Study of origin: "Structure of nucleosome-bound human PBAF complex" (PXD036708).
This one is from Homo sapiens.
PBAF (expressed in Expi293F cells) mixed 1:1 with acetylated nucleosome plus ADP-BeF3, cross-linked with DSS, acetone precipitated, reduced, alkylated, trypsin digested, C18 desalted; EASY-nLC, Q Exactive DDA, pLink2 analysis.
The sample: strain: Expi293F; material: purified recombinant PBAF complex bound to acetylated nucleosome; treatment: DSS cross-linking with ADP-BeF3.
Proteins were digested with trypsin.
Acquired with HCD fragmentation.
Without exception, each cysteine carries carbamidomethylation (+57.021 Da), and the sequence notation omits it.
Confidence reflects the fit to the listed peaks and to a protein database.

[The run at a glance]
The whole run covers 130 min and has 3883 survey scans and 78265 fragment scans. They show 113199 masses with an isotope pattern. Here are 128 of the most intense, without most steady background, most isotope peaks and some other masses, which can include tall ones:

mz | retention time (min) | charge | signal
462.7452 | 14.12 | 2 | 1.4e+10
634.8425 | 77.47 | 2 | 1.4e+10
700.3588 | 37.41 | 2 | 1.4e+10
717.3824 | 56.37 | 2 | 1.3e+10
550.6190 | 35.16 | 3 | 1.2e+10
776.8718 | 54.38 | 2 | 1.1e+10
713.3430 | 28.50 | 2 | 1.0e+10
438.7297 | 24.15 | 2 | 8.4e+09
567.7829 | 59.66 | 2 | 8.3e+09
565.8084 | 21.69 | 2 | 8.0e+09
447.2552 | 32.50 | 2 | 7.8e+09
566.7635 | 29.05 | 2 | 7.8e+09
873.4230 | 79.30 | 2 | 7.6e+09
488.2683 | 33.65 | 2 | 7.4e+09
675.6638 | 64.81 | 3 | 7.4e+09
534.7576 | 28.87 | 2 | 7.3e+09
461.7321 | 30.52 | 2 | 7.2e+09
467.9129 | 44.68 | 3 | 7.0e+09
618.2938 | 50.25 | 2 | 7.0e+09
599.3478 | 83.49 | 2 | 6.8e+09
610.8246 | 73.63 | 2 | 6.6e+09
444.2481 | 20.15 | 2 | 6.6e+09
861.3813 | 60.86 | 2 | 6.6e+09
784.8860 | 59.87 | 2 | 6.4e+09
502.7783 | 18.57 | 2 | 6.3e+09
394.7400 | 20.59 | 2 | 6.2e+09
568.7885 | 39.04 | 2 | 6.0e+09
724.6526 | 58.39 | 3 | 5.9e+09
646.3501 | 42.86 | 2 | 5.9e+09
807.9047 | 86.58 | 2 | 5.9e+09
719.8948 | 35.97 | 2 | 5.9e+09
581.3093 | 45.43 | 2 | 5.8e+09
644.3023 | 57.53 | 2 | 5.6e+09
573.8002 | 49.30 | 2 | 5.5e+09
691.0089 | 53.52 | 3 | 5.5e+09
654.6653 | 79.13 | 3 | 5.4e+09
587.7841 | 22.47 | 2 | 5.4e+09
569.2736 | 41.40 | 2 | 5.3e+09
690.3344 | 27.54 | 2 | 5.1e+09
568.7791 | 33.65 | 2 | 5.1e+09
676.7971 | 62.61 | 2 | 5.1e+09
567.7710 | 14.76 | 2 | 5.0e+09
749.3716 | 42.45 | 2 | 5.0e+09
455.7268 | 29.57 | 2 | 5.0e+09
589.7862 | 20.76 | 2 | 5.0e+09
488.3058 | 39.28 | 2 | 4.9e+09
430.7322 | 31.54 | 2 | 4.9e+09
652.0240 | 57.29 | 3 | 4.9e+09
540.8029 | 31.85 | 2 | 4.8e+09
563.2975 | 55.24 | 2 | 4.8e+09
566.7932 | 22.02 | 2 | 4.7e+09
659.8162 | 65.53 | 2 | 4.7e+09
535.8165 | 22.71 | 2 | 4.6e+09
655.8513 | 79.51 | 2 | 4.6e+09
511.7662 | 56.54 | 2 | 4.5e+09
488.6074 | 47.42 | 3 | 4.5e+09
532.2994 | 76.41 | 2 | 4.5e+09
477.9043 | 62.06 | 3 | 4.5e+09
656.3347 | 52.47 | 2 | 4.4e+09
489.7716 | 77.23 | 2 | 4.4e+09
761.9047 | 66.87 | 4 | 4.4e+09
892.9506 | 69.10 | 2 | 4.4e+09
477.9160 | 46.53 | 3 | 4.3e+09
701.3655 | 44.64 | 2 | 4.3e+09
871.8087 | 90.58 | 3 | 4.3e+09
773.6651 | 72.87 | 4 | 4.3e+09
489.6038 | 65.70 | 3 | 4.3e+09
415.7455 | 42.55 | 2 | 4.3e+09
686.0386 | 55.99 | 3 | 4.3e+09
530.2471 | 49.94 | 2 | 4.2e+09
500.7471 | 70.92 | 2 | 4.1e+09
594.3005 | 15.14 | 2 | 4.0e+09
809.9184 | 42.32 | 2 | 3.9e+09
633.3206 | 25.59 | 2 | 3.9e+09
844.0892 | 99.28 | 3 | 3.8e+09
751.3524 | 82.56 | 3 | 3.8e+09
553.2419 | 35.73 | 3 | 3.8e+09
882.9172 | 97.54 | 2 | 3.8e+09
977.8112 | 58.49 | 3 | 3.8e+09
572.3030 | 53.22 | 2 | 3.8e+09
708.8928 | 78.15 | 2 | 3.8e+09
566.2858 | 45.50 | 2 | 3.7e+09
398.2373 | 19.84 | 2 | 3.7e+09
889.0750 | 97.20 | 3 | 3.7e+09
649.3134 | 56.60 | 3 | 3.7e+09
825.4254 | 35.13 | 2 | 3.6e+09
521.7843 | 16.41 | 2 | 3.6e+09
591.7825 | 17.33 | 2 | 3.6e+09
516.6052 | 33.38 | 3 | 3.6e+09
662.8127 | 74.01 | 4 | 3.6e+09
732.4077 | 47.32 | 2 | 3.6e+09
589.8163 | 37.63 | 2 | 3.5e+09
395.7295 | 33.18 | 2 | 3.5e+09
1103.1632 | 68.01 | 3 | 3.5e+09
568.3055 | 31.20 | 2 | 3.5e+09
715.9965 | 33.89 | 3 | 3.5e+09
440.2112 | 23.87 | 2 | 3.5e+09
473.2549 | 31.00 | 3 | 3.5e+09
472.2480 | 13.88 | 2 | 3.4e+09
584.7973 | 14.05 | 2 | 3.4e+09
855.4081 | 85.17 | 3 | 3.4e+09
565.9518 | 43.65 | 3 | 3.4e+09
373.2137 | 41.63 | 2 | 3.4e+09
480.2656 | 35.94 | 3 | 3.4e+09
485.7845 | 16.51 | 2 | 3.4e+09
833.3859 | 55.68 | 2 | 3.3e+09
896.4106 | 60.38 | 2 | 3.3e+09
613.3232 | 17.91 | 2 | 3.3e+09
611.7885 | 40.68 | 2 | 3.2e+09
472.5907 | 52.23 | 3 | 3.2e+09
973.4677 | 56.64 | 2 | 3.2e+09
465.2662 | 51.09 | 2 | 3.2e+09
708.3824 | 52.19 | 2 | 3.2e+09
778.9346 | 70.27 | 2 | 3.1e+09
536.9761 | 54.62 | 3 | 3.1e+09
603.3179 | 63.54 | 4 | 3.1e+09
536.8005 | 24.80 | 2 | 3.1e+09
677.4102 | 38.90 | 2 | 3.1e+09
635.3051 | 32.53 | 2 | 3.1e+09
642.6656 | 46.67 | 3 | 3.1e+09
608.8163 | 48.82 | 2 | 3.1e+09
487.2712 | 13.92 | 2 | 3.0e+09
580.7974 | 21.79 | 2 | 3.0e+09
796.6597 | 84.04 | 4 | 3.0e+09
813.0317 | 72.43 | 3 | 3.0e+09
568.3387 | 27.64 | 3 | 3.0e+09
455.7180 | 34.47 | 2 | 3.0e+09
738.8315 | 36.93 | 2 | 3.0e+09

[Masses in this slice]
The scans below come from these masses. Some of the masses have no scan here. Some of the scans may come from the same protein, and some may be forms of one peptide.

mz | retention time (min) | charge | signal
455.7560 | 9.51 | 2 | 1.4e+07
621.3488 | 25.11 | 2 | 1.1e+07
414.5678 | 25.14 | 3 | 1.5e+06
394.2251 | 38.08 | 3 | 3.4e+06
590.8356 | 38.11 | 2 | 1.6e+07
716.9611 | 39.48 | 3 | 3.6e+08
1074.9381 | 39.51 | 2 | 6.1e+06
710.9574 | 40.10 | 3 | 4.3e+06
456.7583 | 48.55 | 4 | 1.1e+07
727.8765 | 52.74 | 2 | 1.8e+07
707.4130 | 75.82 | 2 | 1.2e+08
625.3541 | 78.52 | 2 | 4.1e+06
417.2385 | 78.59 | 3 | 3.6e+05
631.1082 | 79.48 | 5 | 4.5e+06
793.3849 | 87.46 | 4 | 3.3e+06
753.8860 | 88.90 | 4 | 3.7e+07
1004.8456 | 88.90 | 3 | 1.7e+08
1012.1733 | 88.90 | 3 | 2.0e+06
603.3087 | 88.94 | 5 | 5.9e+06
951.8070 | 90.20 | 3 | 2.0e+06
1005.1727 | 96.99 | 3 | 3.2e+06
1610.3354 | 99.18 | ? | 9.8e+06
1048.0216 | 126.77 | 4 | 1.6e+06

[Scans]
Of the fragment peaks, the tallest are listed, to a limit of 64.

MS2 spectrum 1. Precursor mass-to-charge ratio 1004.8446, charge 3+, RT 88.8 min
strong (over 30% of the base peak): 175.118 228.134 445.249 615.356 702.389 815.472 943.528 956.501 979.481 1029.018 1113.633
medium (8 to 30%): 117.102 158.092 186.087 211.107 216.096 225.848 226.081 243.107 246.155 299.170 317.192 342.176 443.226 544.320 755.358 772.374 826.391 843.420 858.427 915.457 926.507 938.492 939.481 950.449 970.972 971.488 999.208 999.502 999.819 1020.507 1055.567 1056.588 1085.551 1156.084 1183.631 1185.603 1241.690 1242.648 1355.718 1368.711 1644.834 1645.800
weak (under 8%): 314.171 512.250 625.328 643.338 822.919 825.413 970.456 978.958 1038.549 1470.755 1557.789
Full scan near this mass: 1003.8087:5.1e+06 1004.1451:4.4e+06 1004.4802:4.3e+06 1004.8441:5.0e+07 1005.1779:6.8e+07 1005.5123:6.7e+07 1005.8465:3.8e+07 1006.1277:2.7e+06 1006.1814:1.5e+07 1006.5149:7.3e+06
Identified fragments:
ion	m/z
y1	175.118
y2	246.155
y3	317.192
y4	445.249
y5	544.320
y6	615.356
y7	702.389
y8	815.472
y9	943.528
y11	1113.633
y12	1241.690
y13	1355.718
y14	1470.755
y15	1557.789
y16	1644.834
y16^2+	822.919
y17^2+	858.427
y18^2+	915.457
y19^2+	979.481
y20^2+	1029.018
y21^2+	1085.551
y23^2+	1185.603
b2	228.134
b3	342.176
b4	443.226
b6	643.338
b7	772.374
b8	843.420
b9	956.501
b10	1055.567
b11	1183.631
b13	1368.711
y1-17	158.092
y9-17	926.507
y19-17^2+	970.972
y20-17^2+	1020.507
b2-17	211.107
b5-18	512.250
b6-18	625.328
b7-17	755.358
b8-18	825.413
b8-17	826.391
b9-18	938.492
b9-17	939.481
b10-17	1038.549
internal NA	186.087
internal NT	216.096
internal QN	243.107
internal QGI	299.170
internal LEA	314.171
Best candidate: VQNTSLEAIVQNASSDNQGIQLSAVQAAR, probability 99%
Protein: Importin subunit alpha-3 (KPNA4, O00629)

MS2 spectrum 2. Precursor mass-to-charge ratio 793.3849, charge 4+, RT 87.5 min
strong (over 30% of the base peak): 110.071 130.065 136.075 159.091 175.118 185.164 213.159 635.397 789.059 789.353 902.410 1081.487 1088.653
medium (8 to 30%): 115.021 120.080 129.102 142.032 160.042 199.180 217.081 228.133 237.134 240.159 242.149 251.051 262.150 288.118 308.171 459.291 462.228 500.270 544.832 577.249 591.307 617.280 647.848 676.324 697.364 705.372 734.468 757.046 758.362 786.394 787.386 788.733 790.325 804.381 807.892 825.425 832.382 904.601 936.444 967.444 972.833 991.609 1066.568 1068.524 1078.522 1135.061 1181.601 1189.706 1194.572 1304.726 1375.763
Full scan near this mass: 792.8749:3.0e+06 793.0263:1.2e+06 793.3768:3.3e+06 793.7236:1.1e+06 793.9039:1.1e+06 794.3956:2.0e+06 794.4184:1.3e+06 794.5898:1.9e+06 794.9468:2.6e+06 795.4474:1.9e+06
Identified fragments:
ion	m/z
y1	175.118
y5	617.280
y8	902.410
b13^2+	758.362
b14^2+	807.892
b16^2+	936.444
b19^2+	1078.522
b20^2+	1135.061
b20^3+	757.046
a2	199.180
internal ALG	242.149
imm(H)	110.071
imm(W)	159.091
Best candidate: LLHSPHQN[+0.9840]VCEQAVWALGNIIGDGPQCR, probability 50%; alternatively LLHSPHQNVCEQ[+0.9840]AVWALGNIIGDGPQCR, probability 10%; alternatively LLHSPHQ[+0.9840]NVCEQAVWALGNIIGDGPQCR, probability 10%
Protein: Importin subunit alpha-3 (KPNA4, O00629), if the peptide is right

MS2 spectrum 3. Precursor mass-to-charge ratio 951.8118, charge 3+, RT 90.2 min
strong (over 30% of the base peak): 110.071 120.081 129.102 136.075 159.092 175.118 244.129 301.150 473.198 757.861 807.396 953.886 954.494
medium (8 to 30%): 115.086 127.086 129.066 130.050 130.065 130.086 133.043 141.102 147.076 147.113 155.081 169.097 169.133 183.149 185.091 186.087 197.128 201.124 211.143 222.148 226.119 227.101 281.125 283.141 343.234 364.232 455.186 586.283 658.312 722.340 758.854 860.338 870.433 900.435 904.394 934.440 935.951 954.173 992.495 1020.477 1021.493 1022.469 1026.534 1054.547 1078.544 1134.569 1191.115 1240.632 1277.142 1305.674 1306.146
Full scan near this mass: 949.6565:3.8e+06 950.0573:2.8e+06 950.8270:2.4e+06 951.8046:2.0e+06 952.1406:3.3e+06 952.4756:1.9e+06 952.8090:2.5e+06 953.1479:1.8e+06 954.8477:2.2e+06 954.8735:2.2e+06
Identified fragments:
ion	m/z
y1	147.076
y2	244.129
y3	301.150
y5	473.198
y6	586.283
y9	870.433
y11	1054.547
y12	1240.632
b3	364.232
b11^2+	658.312
b12^2+	722.340
b13^2+	757.861
b14^2+	807.396
b15^2+	900.435
b16^2+	935.951
b17^2+	992.495
b20^2+	1134.569
b21^2+	1191.115
b23^2+	1277.142
y1-18	129.066
y1-17	130.050
y2-18	226.119
y2-17	227.101
y3-18	283.141
y5-18	455.186
internal GP-28	127.086
internal GP	155.081
internal SP	185.091
imm(H)	110.071
imm(C(cam))	133.043
imm(W)	159.092
Best candidate: LLHSPHQNVCEQAVWALGNIIGDGPQ, probability 90%
Protein: Importin subunit alpha-3 (KPNA4, O00629)

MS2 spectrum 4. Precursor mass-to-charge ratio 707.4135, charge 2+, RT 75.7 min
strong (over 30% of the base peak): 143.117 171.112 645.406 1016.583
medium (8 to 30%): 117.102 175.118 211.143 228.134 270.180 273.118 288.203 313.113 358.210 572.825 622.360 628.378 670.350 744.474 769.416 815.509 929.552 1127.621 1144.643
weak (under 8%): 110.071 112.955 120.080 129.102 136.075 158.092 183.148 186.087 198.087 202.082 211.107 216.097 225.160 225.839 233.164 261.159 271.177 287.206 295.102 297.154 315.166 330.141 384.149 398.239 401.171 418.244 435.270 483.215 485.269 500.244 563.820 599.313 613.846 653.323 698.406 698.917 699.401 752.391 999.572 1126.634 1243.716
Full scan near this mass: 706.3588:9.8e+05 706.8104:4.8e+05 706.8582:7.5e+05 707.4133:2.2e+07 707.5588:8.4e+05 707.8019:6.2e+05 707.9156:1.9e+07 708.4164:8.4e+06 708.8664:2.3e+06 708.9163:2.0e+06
Identified fragments:
ion	m/z
y1	175.118
y2	288.203
y3	435.270
y5	645.406
y6	744.474
y7	815.509
y8	929.552
y9	1016.583
y10	1144.643
y10^2+	572.825
y11	1243.716
y11^2+	622.360
b2	171.112
b3	270.180
b4	398.239
b5	485.269
b6	599.313
b7	670.350
b8	769.416
y1-17	158.092
y2-17	271.177
y3-17	418.244
y5-17	628.378
y10-17	1127.621
y10-18^2+	563.820
y11-17^2+	613.846
b7-17	653.323
b8-17	752.391
a2	143.117
precursor-18^2+	698.406
internal PL-28	183.148
internal NA	186.087
internal QS-18	198.087
internal SN	202.082
internal PL	211.143
internal QS	216.097
internal VQ	228.134
internal LF-28	233.164
internal LF	261.159
internal SNA	273.118
internal VQS-18	297.154
internal VQS	315.166
internal QSN	330.141
internal PLF	358.210
imm(F)	120.080
Best candidate: AVVQSNAVPLFLR, probability 99%
Protein: Importin subunit alpha-3 (KPNA4, O00629) (or a close relative)

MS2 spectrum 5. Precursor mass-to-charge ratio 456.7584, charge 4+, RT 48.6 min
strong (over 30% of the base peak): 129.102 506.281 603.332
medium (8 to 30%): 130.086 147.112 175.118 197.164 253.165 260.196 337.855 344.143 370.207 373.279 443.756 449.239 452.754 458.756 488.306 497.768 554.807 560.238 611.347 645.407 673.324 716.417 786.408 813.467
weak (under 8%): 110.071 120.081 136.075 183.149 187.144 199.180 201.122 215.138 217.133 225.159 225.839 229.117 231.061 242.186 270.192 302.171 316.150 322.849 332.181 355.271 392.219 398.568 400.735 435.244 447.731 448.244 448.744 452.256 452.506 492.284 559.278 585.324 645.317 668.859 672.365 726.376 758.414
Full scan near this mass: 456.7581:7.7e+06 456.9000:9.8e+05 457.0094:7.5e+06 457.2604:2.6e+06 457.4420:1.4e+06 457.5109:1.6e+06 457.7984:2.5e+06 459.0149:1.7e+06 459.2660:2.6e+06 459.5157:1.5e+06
Identified fragments:
ion	m/z
y1	147.112
y2	260.196
y3	373.279
y3^2+	187.144
y4	488.306
y5	603.332
y5^2+	302.171
y6	716.417
y7	813.467
b2	242.186
b3	355.271
b7^2+	400.735
b9^2+	506.281
b9^3+	337.855
b10^2+	554.807
b10^3+	370.207
b11^2+	611.347
b12^2+	668.859
b13^2+	726.376
y1-18	129.102
y1-17	130.086
y5-18	585.324
b2-17	225.159
b7-17^2+	392.219
b8-17^2+	449.239
b9-17^2+	497.768
precursor-18^4+	452.256
precursor-17^4+	452.506
internal LS	201.122
internal ID	229.117
internal DD	231.061
internal IDD	344.143
precursor-17^4+ isotope	452.754
Best candidate: KLLSSDRNPPIDDLIK, probability 99%
Protein: Importin subunit alpha-3 (KPNA4, O00629) (or a close relative)

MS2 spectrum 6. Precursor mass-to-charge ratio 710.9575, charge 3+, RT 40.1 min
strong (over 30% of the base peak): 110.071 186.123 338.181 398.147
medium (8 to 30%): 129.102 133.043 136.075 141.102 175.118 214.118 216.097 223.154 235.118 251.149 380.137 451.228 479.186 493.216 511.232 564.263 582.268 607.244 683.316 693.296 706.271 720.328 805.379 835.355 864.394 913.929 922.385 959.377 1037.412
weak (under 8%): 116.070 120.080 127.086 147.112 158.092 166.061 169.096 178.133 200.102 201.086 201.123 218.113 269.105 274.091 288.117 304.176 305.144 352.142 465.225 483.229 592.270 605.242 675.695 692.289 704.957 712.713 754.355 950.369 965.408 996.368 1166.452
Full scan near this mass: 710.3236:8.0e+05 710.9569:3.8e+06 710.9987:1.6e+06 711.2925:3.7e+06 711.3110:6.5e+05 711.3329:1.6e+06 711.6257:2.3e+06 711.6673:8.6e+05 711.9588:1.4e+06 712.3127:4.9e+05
Identified fragments:
ion	m/z
y1	175.118
y2	338.181
y5	607.244
y6	720.328
y7	835.355
y8	922.385
y9	1037.412
y10	1166.452
y16^2+	959.377
b2	214.118
b6	692.289
b7	805.379
b8	965.408
b10^2+	605.242
b12^2+	706.271
y1-17	158.092
y16-18^2+	950.369
a2	186.123
precursor-18^3+	704.957
internal PH	235.118
internal PHED	479.186
internal PHEDI	592.270
imm(H)	110.071
imm(C(cam))	133.043
imm(Y)	136.075
Best candidate: NVPHEDICEDSDID[-18.0106]GDYR, probability 45%; alternatively NVPHEDICEDSDIDGD[-18.0106]YR, probability 45%
Protein: Importin subunit alpha-3 (KPNA4, O00629)

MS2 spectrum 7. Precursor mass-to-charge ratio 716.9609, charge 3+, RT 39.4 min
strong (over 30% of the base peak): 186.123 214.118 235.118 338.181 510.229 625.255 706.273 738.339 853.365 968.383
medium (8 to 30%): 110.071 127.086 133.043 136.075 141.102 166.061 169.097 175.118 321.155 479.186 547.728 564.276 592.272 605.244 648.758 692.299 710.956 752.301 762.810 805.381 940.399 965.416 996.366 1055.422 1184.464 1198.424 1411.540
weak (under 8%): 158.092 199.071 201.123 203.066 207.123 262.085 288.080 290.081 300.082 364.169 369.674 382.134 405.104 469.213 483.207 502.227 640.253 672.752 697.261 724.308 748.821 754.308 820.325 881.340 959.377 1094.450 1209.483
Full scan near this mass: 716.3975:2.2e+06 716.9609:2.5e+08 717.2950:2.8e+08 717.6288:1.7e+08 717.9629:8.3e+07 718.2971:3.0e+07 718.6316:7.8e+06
Identified fragments:
ion	m/z
y1	175.118
y2	338.181
y4	510.229
y5	625.255
y6	738.339
y6^2+	369.674
y7	853.365
y8	940.399
y9	1055.422
y10	1184.464
y11^2+	672.752
y16^2+	968.383
b2	214.118
b6	692.299
b7	805.381
b8	965.416
b8^2+	483.207
b9	1094.450
b9^2+	547.728
b10	1209.483
b10^2+	605.244
b11^2+	648.758
b12	1411.540
b12^2+	706.273
b13^2+	762.810
b14^2+	820.325
y1-17	158.092
y2-17	321.155
y16-18^2+	959.377
b11-17^2+	640.253
b12-18^2+	697.261
b13-17^2+	754.308
a2	186.123
precursor-18^3+	710.956
internal DS	203.066
internal PH-28	207.123
internal PH	235.118
internal CE-28	262.085
internal DGD	288.080
internal CE	290.081
internal HED	382.134
internal CED	405.104
internal PHED	479.186
internal PHEDI	592.272
internal PHEDIC	752.301
imm(H)	110.071
imm(C(cam))	133.043
imm(Y)	136.075
Best candidate: NVPHEDICEDSDIDGDYR, probability 99%
Protein: Importin subunit alpha-3 (KPNA4, O00629)

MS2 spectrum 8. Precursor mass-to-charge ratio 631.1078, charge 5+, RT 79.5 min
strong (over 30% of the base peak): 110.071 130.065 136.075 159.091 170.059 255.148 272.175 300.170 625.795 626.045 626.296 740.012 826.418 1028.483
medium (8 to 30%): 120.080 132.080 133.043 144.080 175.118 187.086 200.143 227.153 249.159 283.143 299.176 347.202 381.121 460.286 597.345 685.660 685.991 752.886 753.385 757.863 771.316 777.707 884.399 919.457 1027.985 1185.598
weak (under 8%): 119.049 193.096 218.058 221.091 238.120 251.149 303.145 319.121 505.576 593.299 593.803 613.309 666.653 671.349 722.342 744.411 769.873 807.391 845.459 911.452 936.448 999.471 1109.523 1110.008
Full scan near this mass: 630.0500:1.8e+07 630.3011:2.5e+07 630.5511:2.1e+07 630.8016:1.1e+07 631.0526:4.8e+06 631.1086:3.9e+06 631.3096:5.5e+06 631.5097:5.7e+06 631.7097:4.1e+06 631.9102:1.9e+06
Identified fragments: none made
Best candidate: no reliable match

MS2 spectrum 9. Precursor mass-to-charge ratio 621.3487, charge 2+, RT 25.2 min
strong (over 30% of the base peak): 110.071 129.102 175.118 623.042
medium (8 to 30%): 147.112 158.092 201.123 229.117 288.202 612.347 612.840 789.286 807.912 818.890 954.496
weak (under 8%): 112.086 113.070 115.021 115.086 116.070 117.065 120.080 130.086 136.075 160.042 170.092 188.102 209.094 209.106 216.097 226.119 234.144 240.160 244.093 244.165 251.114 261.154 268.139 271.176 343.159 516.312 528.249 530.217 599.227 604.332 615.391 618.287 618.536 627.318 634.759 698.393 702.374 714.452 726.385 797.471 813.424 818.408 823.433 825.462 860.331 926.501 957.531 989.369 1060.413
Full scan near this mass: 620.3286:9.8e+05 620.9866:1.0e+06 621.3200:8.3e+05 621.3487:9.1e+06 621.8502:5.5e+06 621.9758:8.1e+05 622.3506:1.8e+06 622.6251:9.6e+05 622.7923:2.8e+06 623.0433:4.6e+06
Identified fragments:
ion	m/z
y1	175.118
y2	288.202
y4	516.312
y6	714.452
y8	957.531
b4	528.249
b5	627.318
b6	726.385
b7	825.462
b8	954.496
y1-17	158.092
y2-17	271.176
b2-17	268.139
a6	698.393
a8	926.501
precursor-18^2+	612.347
precursor-17^2+	612.840
internal NEV	343.159
imm(R-17)	112.086
Best candidate: QRNEVVVELR, probability 99%
Protein: Importin subunit alpha-3 (KPNA4, O00629)

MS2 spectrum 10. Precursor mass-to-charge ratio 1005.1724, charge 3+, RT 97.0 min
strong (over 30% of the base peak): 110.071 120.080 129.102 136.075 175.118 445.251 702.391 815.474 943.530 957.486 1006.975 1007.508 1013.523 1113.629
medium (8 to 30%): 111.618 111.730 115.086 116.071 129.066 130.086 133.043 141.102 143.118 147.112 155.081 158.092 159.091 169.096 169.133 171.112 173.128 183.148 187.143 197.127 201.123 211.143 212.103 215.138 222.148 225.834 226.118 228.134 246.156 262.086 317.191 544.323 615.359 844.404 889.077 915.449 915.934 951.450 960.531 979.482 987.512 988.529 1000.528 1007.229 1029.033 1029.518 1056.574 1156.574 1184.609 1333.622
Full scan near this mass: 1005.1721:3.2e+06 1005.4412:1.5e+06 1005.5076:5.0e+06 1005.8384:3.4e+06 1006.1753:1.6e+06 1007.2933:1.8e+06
Relative to scan 1, the neutral mass is about 0.98 Da heavier. Shared peaks include that scan's y6, y7, y8, y9, y11, y18^2+, y19^2+ and y20^2+. Shifted by that mass: that scan's b8 to 844.404, b9 to 957.486, b10 to 1056.574, b11 to 1184.609.
Identified fragments:
ion	m/z
y1	175.118
y2	246.156
y3	317.191
y4	445.251
y5	544.323
y6	615.359
y7	702.391
y8	815.474
y9	943.530
y11	1113.629
y18^2+	915.449
y19^2+	979.482
y20^2+	1029.033
b2	228.134
b8	844.404
b9	957.486
b10	1056.574
b11	1184.609
y1-17	158.092
Best candidate: VQN[+0.9840]TSLEAIVQNASSDNQGIQLSAVQAAR, probability 85%
Protein: Importin subunit alpha-3 (KPNA4, O00629)

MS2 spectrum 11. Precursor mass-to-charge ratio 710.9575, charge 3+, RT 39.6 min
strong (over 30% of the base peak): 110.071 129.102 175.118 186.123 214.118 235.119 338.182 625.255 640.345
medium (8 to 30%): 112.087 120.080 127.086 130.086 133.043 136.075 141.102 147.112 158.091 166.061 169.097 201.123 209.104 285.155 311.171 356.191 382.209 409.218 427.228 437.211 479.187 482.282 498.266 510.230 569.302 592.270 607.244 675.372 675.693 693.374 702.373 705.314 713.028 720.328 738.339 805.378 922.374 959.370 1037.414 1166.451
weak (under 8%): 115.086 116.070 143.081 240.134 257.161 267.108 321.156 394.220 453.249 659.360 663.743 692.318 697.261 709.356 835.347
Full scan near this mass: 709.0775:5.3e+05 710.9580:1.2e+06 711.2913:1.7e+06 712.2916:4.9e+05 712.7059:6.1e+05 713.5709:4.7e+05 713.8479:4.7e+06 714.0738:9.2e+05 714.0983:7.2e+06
Against scan 7, the neutral mass is about 18.01 Da lighter. Shared peaks include scan 7's b2, b7, y1, y2, y4, y5 and y6. Shifted by that mass, divided by the ion's charge: that scan's b12^2+ to 697.261, y7 to 835.347, y8 to 922.374, y9 to 1037.414, y10 to 1166.451.
Identified fragments:
ion	m/z
y1	175.118
y2	338.182
y4	510.230
y5	625.255
y6	738.339
y7	835.347
y8	922.374
y9	1037.414
y10	1166.451
y11^2+	663.743
y16^2+	959.370
b2	214.118
b3	311.171
b7	805.378
b12^2+	697.261
y1-17	158.091
y2-17	321.156
y5-18	607.244
y6-18	720.328
a2	186.123
internal PH	235.119
internal HE	267.108
internal PHED	479.187
internal PHEDI	592.270
imm(H)	110.071
imm(R-17)	112.087
imm(C(cam))	133.043
imm(Y)	136.075
Best candidate: NVPHEDICEDSD[-18.0106]IDGDYR, probability 75%; alternatively NVPHEDICEDS[-18.0106]DIDGDYR, probability 10%
Protein: Importin subunit alpha-3 (KPNA4, O00629)

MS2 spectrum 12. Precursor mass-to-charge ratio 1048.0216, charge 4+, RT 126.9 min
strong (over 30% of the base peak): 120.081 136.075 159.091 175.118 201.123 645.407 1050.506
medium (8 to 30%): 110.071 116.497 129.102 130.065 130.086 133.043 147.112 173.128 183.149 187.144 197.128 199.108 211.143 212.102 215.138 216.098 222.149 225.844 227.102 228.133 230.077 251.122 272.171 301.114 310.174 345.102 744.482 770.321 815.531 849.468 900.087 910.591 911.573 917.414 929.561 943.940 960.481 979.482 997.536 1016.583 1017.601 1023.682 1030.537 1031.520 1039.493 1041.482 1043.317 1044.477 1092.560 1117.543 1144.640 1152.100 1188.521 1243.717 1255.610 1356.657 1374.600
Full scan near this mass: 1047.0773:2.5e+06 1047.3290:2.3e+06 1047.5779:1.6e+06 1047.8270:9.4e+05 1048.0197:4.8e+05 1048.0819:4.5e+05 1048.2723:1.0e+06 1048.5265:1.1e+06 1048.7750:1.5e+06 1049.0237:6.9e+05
Against scan 4, this peptide measures about 2775.24 Da heavier. The peaks in common include scan 4's y1, y5, y6, y8, y9, y10 and y11.
Identified fragments:
ion	m/z
y1	175.118
y5	645.407
y6	744.482
y8	929.561
y9	1016.583
y10	1144.640
y11	1243.717
y22^2+	1152.100
b3	345.102
b7	770.321
b8	917.414
b11	1188.521
b12	1374.600
internal ASG	216.098
imm(F)	120.081
imm(W)	159.091
Best candidate: DDNPSLQFEAAWALTNIASGTSEQTQAVVQSNAVPLFLR, probability 90%
Protein: Importin subunit alpha-3 (KPNA4, O00629)

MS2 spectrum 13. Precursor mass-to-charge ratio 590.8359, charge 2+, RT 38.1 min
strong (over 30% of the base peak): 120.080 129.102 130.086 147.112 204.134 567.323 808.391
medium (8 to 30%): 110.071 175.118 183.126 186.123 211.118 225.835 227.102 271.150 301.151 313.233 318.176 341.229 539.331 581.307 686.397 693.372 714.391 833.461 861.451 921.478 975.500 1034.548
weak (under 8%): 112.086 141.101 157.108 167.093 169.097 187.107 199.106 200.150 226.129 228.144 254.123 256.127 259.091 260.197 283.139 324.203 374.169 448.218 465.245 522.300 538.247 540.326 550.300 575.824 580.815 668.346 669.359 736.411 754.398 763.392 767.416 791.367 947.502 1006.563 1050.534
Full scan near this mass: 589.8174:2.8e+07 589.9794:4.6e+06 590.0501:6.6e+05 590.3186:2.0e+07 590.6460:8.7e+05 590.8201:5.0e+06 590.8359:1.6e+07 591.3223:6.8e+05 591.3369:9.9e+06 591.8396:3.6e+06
Identified fragments:
ion	m/z
y1	147.112
y2	260.197
b2	271.150
b6	693.372
b7	808.391
b8	921.478
b9	1034.548
y1-18	129.102
y1-17	130.086
y9-18	1006.563
b2-17	254.123
b7-17	791.367
internal PPIDD	538.247
imm(R-17)	112.086
Best candidate: RNPPIDDLIK, probability 99%
Protein: Importin subunit alpha-3 (KPNA4, O00629) (or a close relative)

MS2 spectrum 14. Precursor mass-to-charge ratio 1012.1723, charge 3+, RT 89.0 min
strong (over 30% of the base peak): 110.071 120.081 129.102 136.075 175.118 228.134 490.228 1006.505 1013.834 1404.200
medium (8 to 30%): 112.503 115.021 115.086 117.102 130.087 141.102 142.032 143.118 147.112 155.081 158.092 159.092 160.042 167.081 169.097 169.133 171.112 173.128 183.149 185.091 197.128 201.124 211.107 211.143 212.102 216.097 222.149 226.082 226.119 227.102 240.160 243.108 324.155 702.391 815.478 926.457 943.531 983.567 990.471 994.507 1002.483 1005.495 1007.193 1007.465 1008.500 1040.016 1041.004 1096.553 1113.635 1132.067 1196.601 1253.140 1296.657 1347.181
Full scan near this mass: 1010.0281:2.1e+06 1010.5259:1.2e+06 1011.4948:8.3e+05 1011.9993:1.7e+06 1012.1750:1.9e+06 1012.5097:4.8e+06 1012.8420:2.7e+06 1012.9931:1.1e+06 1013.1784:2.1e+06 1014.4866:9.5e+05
Against scan 1, the neutral mass is about 21.98 Da heavier. Shared peaks include that scan's b2, y1, y7, y8, y9 and y11. Moved by the same mass, divided by the ion's charge: scan 1's y18^2+ to 926.457, y19^2+ to 990.471, y20^2+ to 1040.016, y21^2+ to 1096.553, y23^2+ to 1196.601.
Identified fragments:
ion	m/z
y1	175.118
y7	702.391
y8	815.478
y9	943.531
y11	1113.635
y18^2+	926.457
y19^2+	990.471
y20^2+	1040.016
y21^2+	1096.553
y22^2+	1132.067
y23^2+	1196.601
y24^2+	1253.140
y25^2+	1296.657
y26^2+	1347.181
y27^2+	1404.200
b2	228.134
y1-17	158.092
b2-17	211.107
precursor-17^3+	1006.505
Best candidate: VQNTSLEAIVQNASSDNQGIQLSAVQAAR with a sodium ion in place of a proton (+21.982 Da); the site is not settled, probability 90%
Protein: Importin subunit alpha-3 (KPNA4, O00629)

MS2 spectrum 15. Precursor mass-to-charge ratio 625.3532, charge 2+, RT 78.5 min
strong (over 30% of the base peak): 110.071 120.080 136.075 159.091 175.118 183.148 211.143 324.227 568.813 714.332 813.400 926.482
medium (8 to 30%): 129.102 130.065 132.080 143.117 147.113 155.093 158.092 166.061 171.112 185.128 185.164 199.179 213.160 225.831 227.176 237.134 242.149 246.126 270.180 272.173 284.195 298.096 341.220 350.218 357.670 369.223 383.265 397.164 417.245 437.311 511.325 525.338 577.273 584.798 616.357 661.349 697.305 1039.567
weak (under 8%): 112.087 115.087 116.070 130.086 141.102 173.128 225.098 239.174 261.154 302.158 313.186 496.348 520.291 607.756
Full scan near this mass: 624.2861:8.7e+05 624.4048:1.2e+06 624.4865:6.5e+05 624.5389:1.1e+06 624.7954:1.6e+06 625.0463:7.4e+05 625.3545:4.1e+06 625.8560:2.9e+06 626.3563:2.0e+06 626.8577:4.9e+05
Identified fragments:
ion	m/z
y1	175.118
y3	417.245
y4	577.273
y5	714.332
y5^2+	357.670
y6	813.400
y7	926.482
y8	1039.567
y8^2+	520.291
y9^2+	568.813
b2	211.143
b3	324.227
b4	437.311
y1-17	158.092
y5-17	697.305
a2	183.148
internal LV-28	185.164
internal IL-28	199.179
internal LV	213.160
internal IL	227.176
internal VH	237.134
internal HC	298.096
internal LVH	350.218
internal VHC	397.164
imm(H)	110.071
imm(R-17)	112.087
Best candidate: LPILVHCLER, probability 99%
Protein: Importin subunit alpha-3 (KPNA4, O00629)

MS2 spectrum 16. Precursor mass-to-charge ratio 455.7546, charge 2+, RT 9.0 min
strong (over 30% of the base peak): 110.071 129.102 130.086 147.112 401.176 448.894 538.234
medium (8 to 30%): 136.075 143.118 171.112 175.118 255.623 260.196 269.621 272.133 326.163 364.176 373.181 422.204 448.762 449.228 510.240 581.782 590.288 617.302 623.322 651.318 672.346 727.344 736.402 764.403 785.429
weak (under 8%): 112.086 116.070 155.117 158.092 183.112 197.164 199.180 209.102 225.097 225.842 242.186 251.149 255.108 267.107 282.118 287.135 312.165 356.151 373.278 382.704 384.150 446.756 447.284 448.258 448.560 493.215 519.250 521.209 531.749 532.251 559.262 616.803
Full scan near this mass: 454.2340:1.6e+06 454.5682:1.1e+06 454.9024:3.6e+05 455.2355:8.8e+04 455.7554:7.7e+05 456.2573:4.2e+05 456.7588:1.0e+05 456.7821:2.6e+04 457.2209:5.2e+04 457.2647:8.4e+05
Identified fragments:
ion	m/z
y1	147.112
y2	260.196
y3	373.278
b2	272.133
b3	401.176
b4	538.234
b4^2+	269.621
b5	651.318
b5^2+	326.163
b6	764.403
b6^2+	382.704
y1-18	129.102
y1-17	130.086
y2-18	242.186
y6-18	736.402
b2-17	255.108
b3-17	384.150
b4-17	521.209
a3	373.181
a4	510.240
a5	623.322
precursor-18^2+	446.756
internal HL	251.149
internal EH	267.107
imm(H)	110.071
imm(R-17)	112.086
Best candidate: RDEHLLK, probability 98%
Protein: Importin subunit alpha-3 (KPNA4, O00629) (or a close relative)

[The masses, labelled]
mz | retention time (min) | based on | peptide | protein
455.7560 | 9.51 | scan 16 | RDEHLLK | KPNA4 (or a close relative)
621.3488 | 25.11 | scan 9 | QRNEVVVELR | KPNA4
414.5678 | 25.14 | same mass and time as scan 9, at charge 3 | QRNEVVVELR | KPNA4
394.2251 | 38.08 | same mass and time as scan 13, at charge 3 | RNPPIDDLIK | KPNA4 (or a close relative)
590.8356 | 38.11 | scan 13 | RNPPIDDLIK | KPNA4 (or a close relative)
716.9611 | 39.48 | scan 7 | NVPHEDICEDSDIDGDYR | KPNA4
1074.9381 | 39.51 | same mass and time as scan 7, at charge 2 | NVPHEDICEDSDIDGDYR | KPNA4
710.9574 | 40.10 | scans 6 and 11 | NVPHEDICEDSD[-18.0106]IDGDYR (site uncertain) | KPNA4
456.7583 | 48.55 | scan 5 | KLLSSDRNPPIDDLIK | KPNA4 (or a close relative)
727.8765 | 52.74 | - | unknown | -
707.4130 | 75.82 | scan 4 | AVVQSNAVPLFLR | KPNA4 (or a close relative)
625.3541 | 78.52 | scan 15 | LPILVHCLER | KPNA4
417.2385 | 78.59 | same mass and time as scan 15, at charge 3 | LPILVHCLER | KPNA4
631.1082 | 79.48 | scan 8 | unknown | -
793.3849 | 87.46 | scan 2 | LLHSPHQN[+0.9840]VCEQAVWALGNIIGDGPQCR (uncertain) | KPNA4, if the peptide is right
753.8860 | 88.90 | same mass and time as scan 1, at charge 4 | VQNTSLEAIVQNASSDNQGIQLSAVQAAR | KPNA4
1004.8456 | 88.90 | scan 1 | VQNTSLEAIVQNASSDNQGIQLSAVQAAR | KPNA4
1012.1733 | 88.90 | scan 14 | VQNTSLEAIVQNASSDNQGIQLSAVQAAR and a sodium ion in place of a proton (+21.982 Da), position not fixed by the fragments | KPNA4
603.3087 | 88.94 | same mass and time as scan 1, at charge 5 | VQNTSLEAIVQNASSDNQGIQLSAVQAAR | KPNA4
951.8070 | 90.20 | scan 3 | LLHSPHQNVCEQAVWALGNIIGDGPQ | KPNA4
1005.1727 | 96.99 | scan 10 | VQN[+0.9840]TSLEAIVQNASSDNQGIQLSAVQAAR | KPNA4
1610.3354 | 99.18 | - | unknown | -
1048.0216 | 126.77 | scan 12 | DDNPSLQFEAAWALTNIASGTSEQTQAVVQSNAVPLFLR | KPNA4

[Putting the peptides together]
- Scans 1, 3, 4, 5, 6, 7, 9, 10, 11, 12, 13, 14, 15 and 16: 10 peptides of Importin subunit alpha-3 (KPNA4, O00629). These scans cover residues 28-37, 41-47, 50-112 and 116-190 of its 521 residues. 4 of the peptides could also come from a close relative. Scan 2 may belong here too.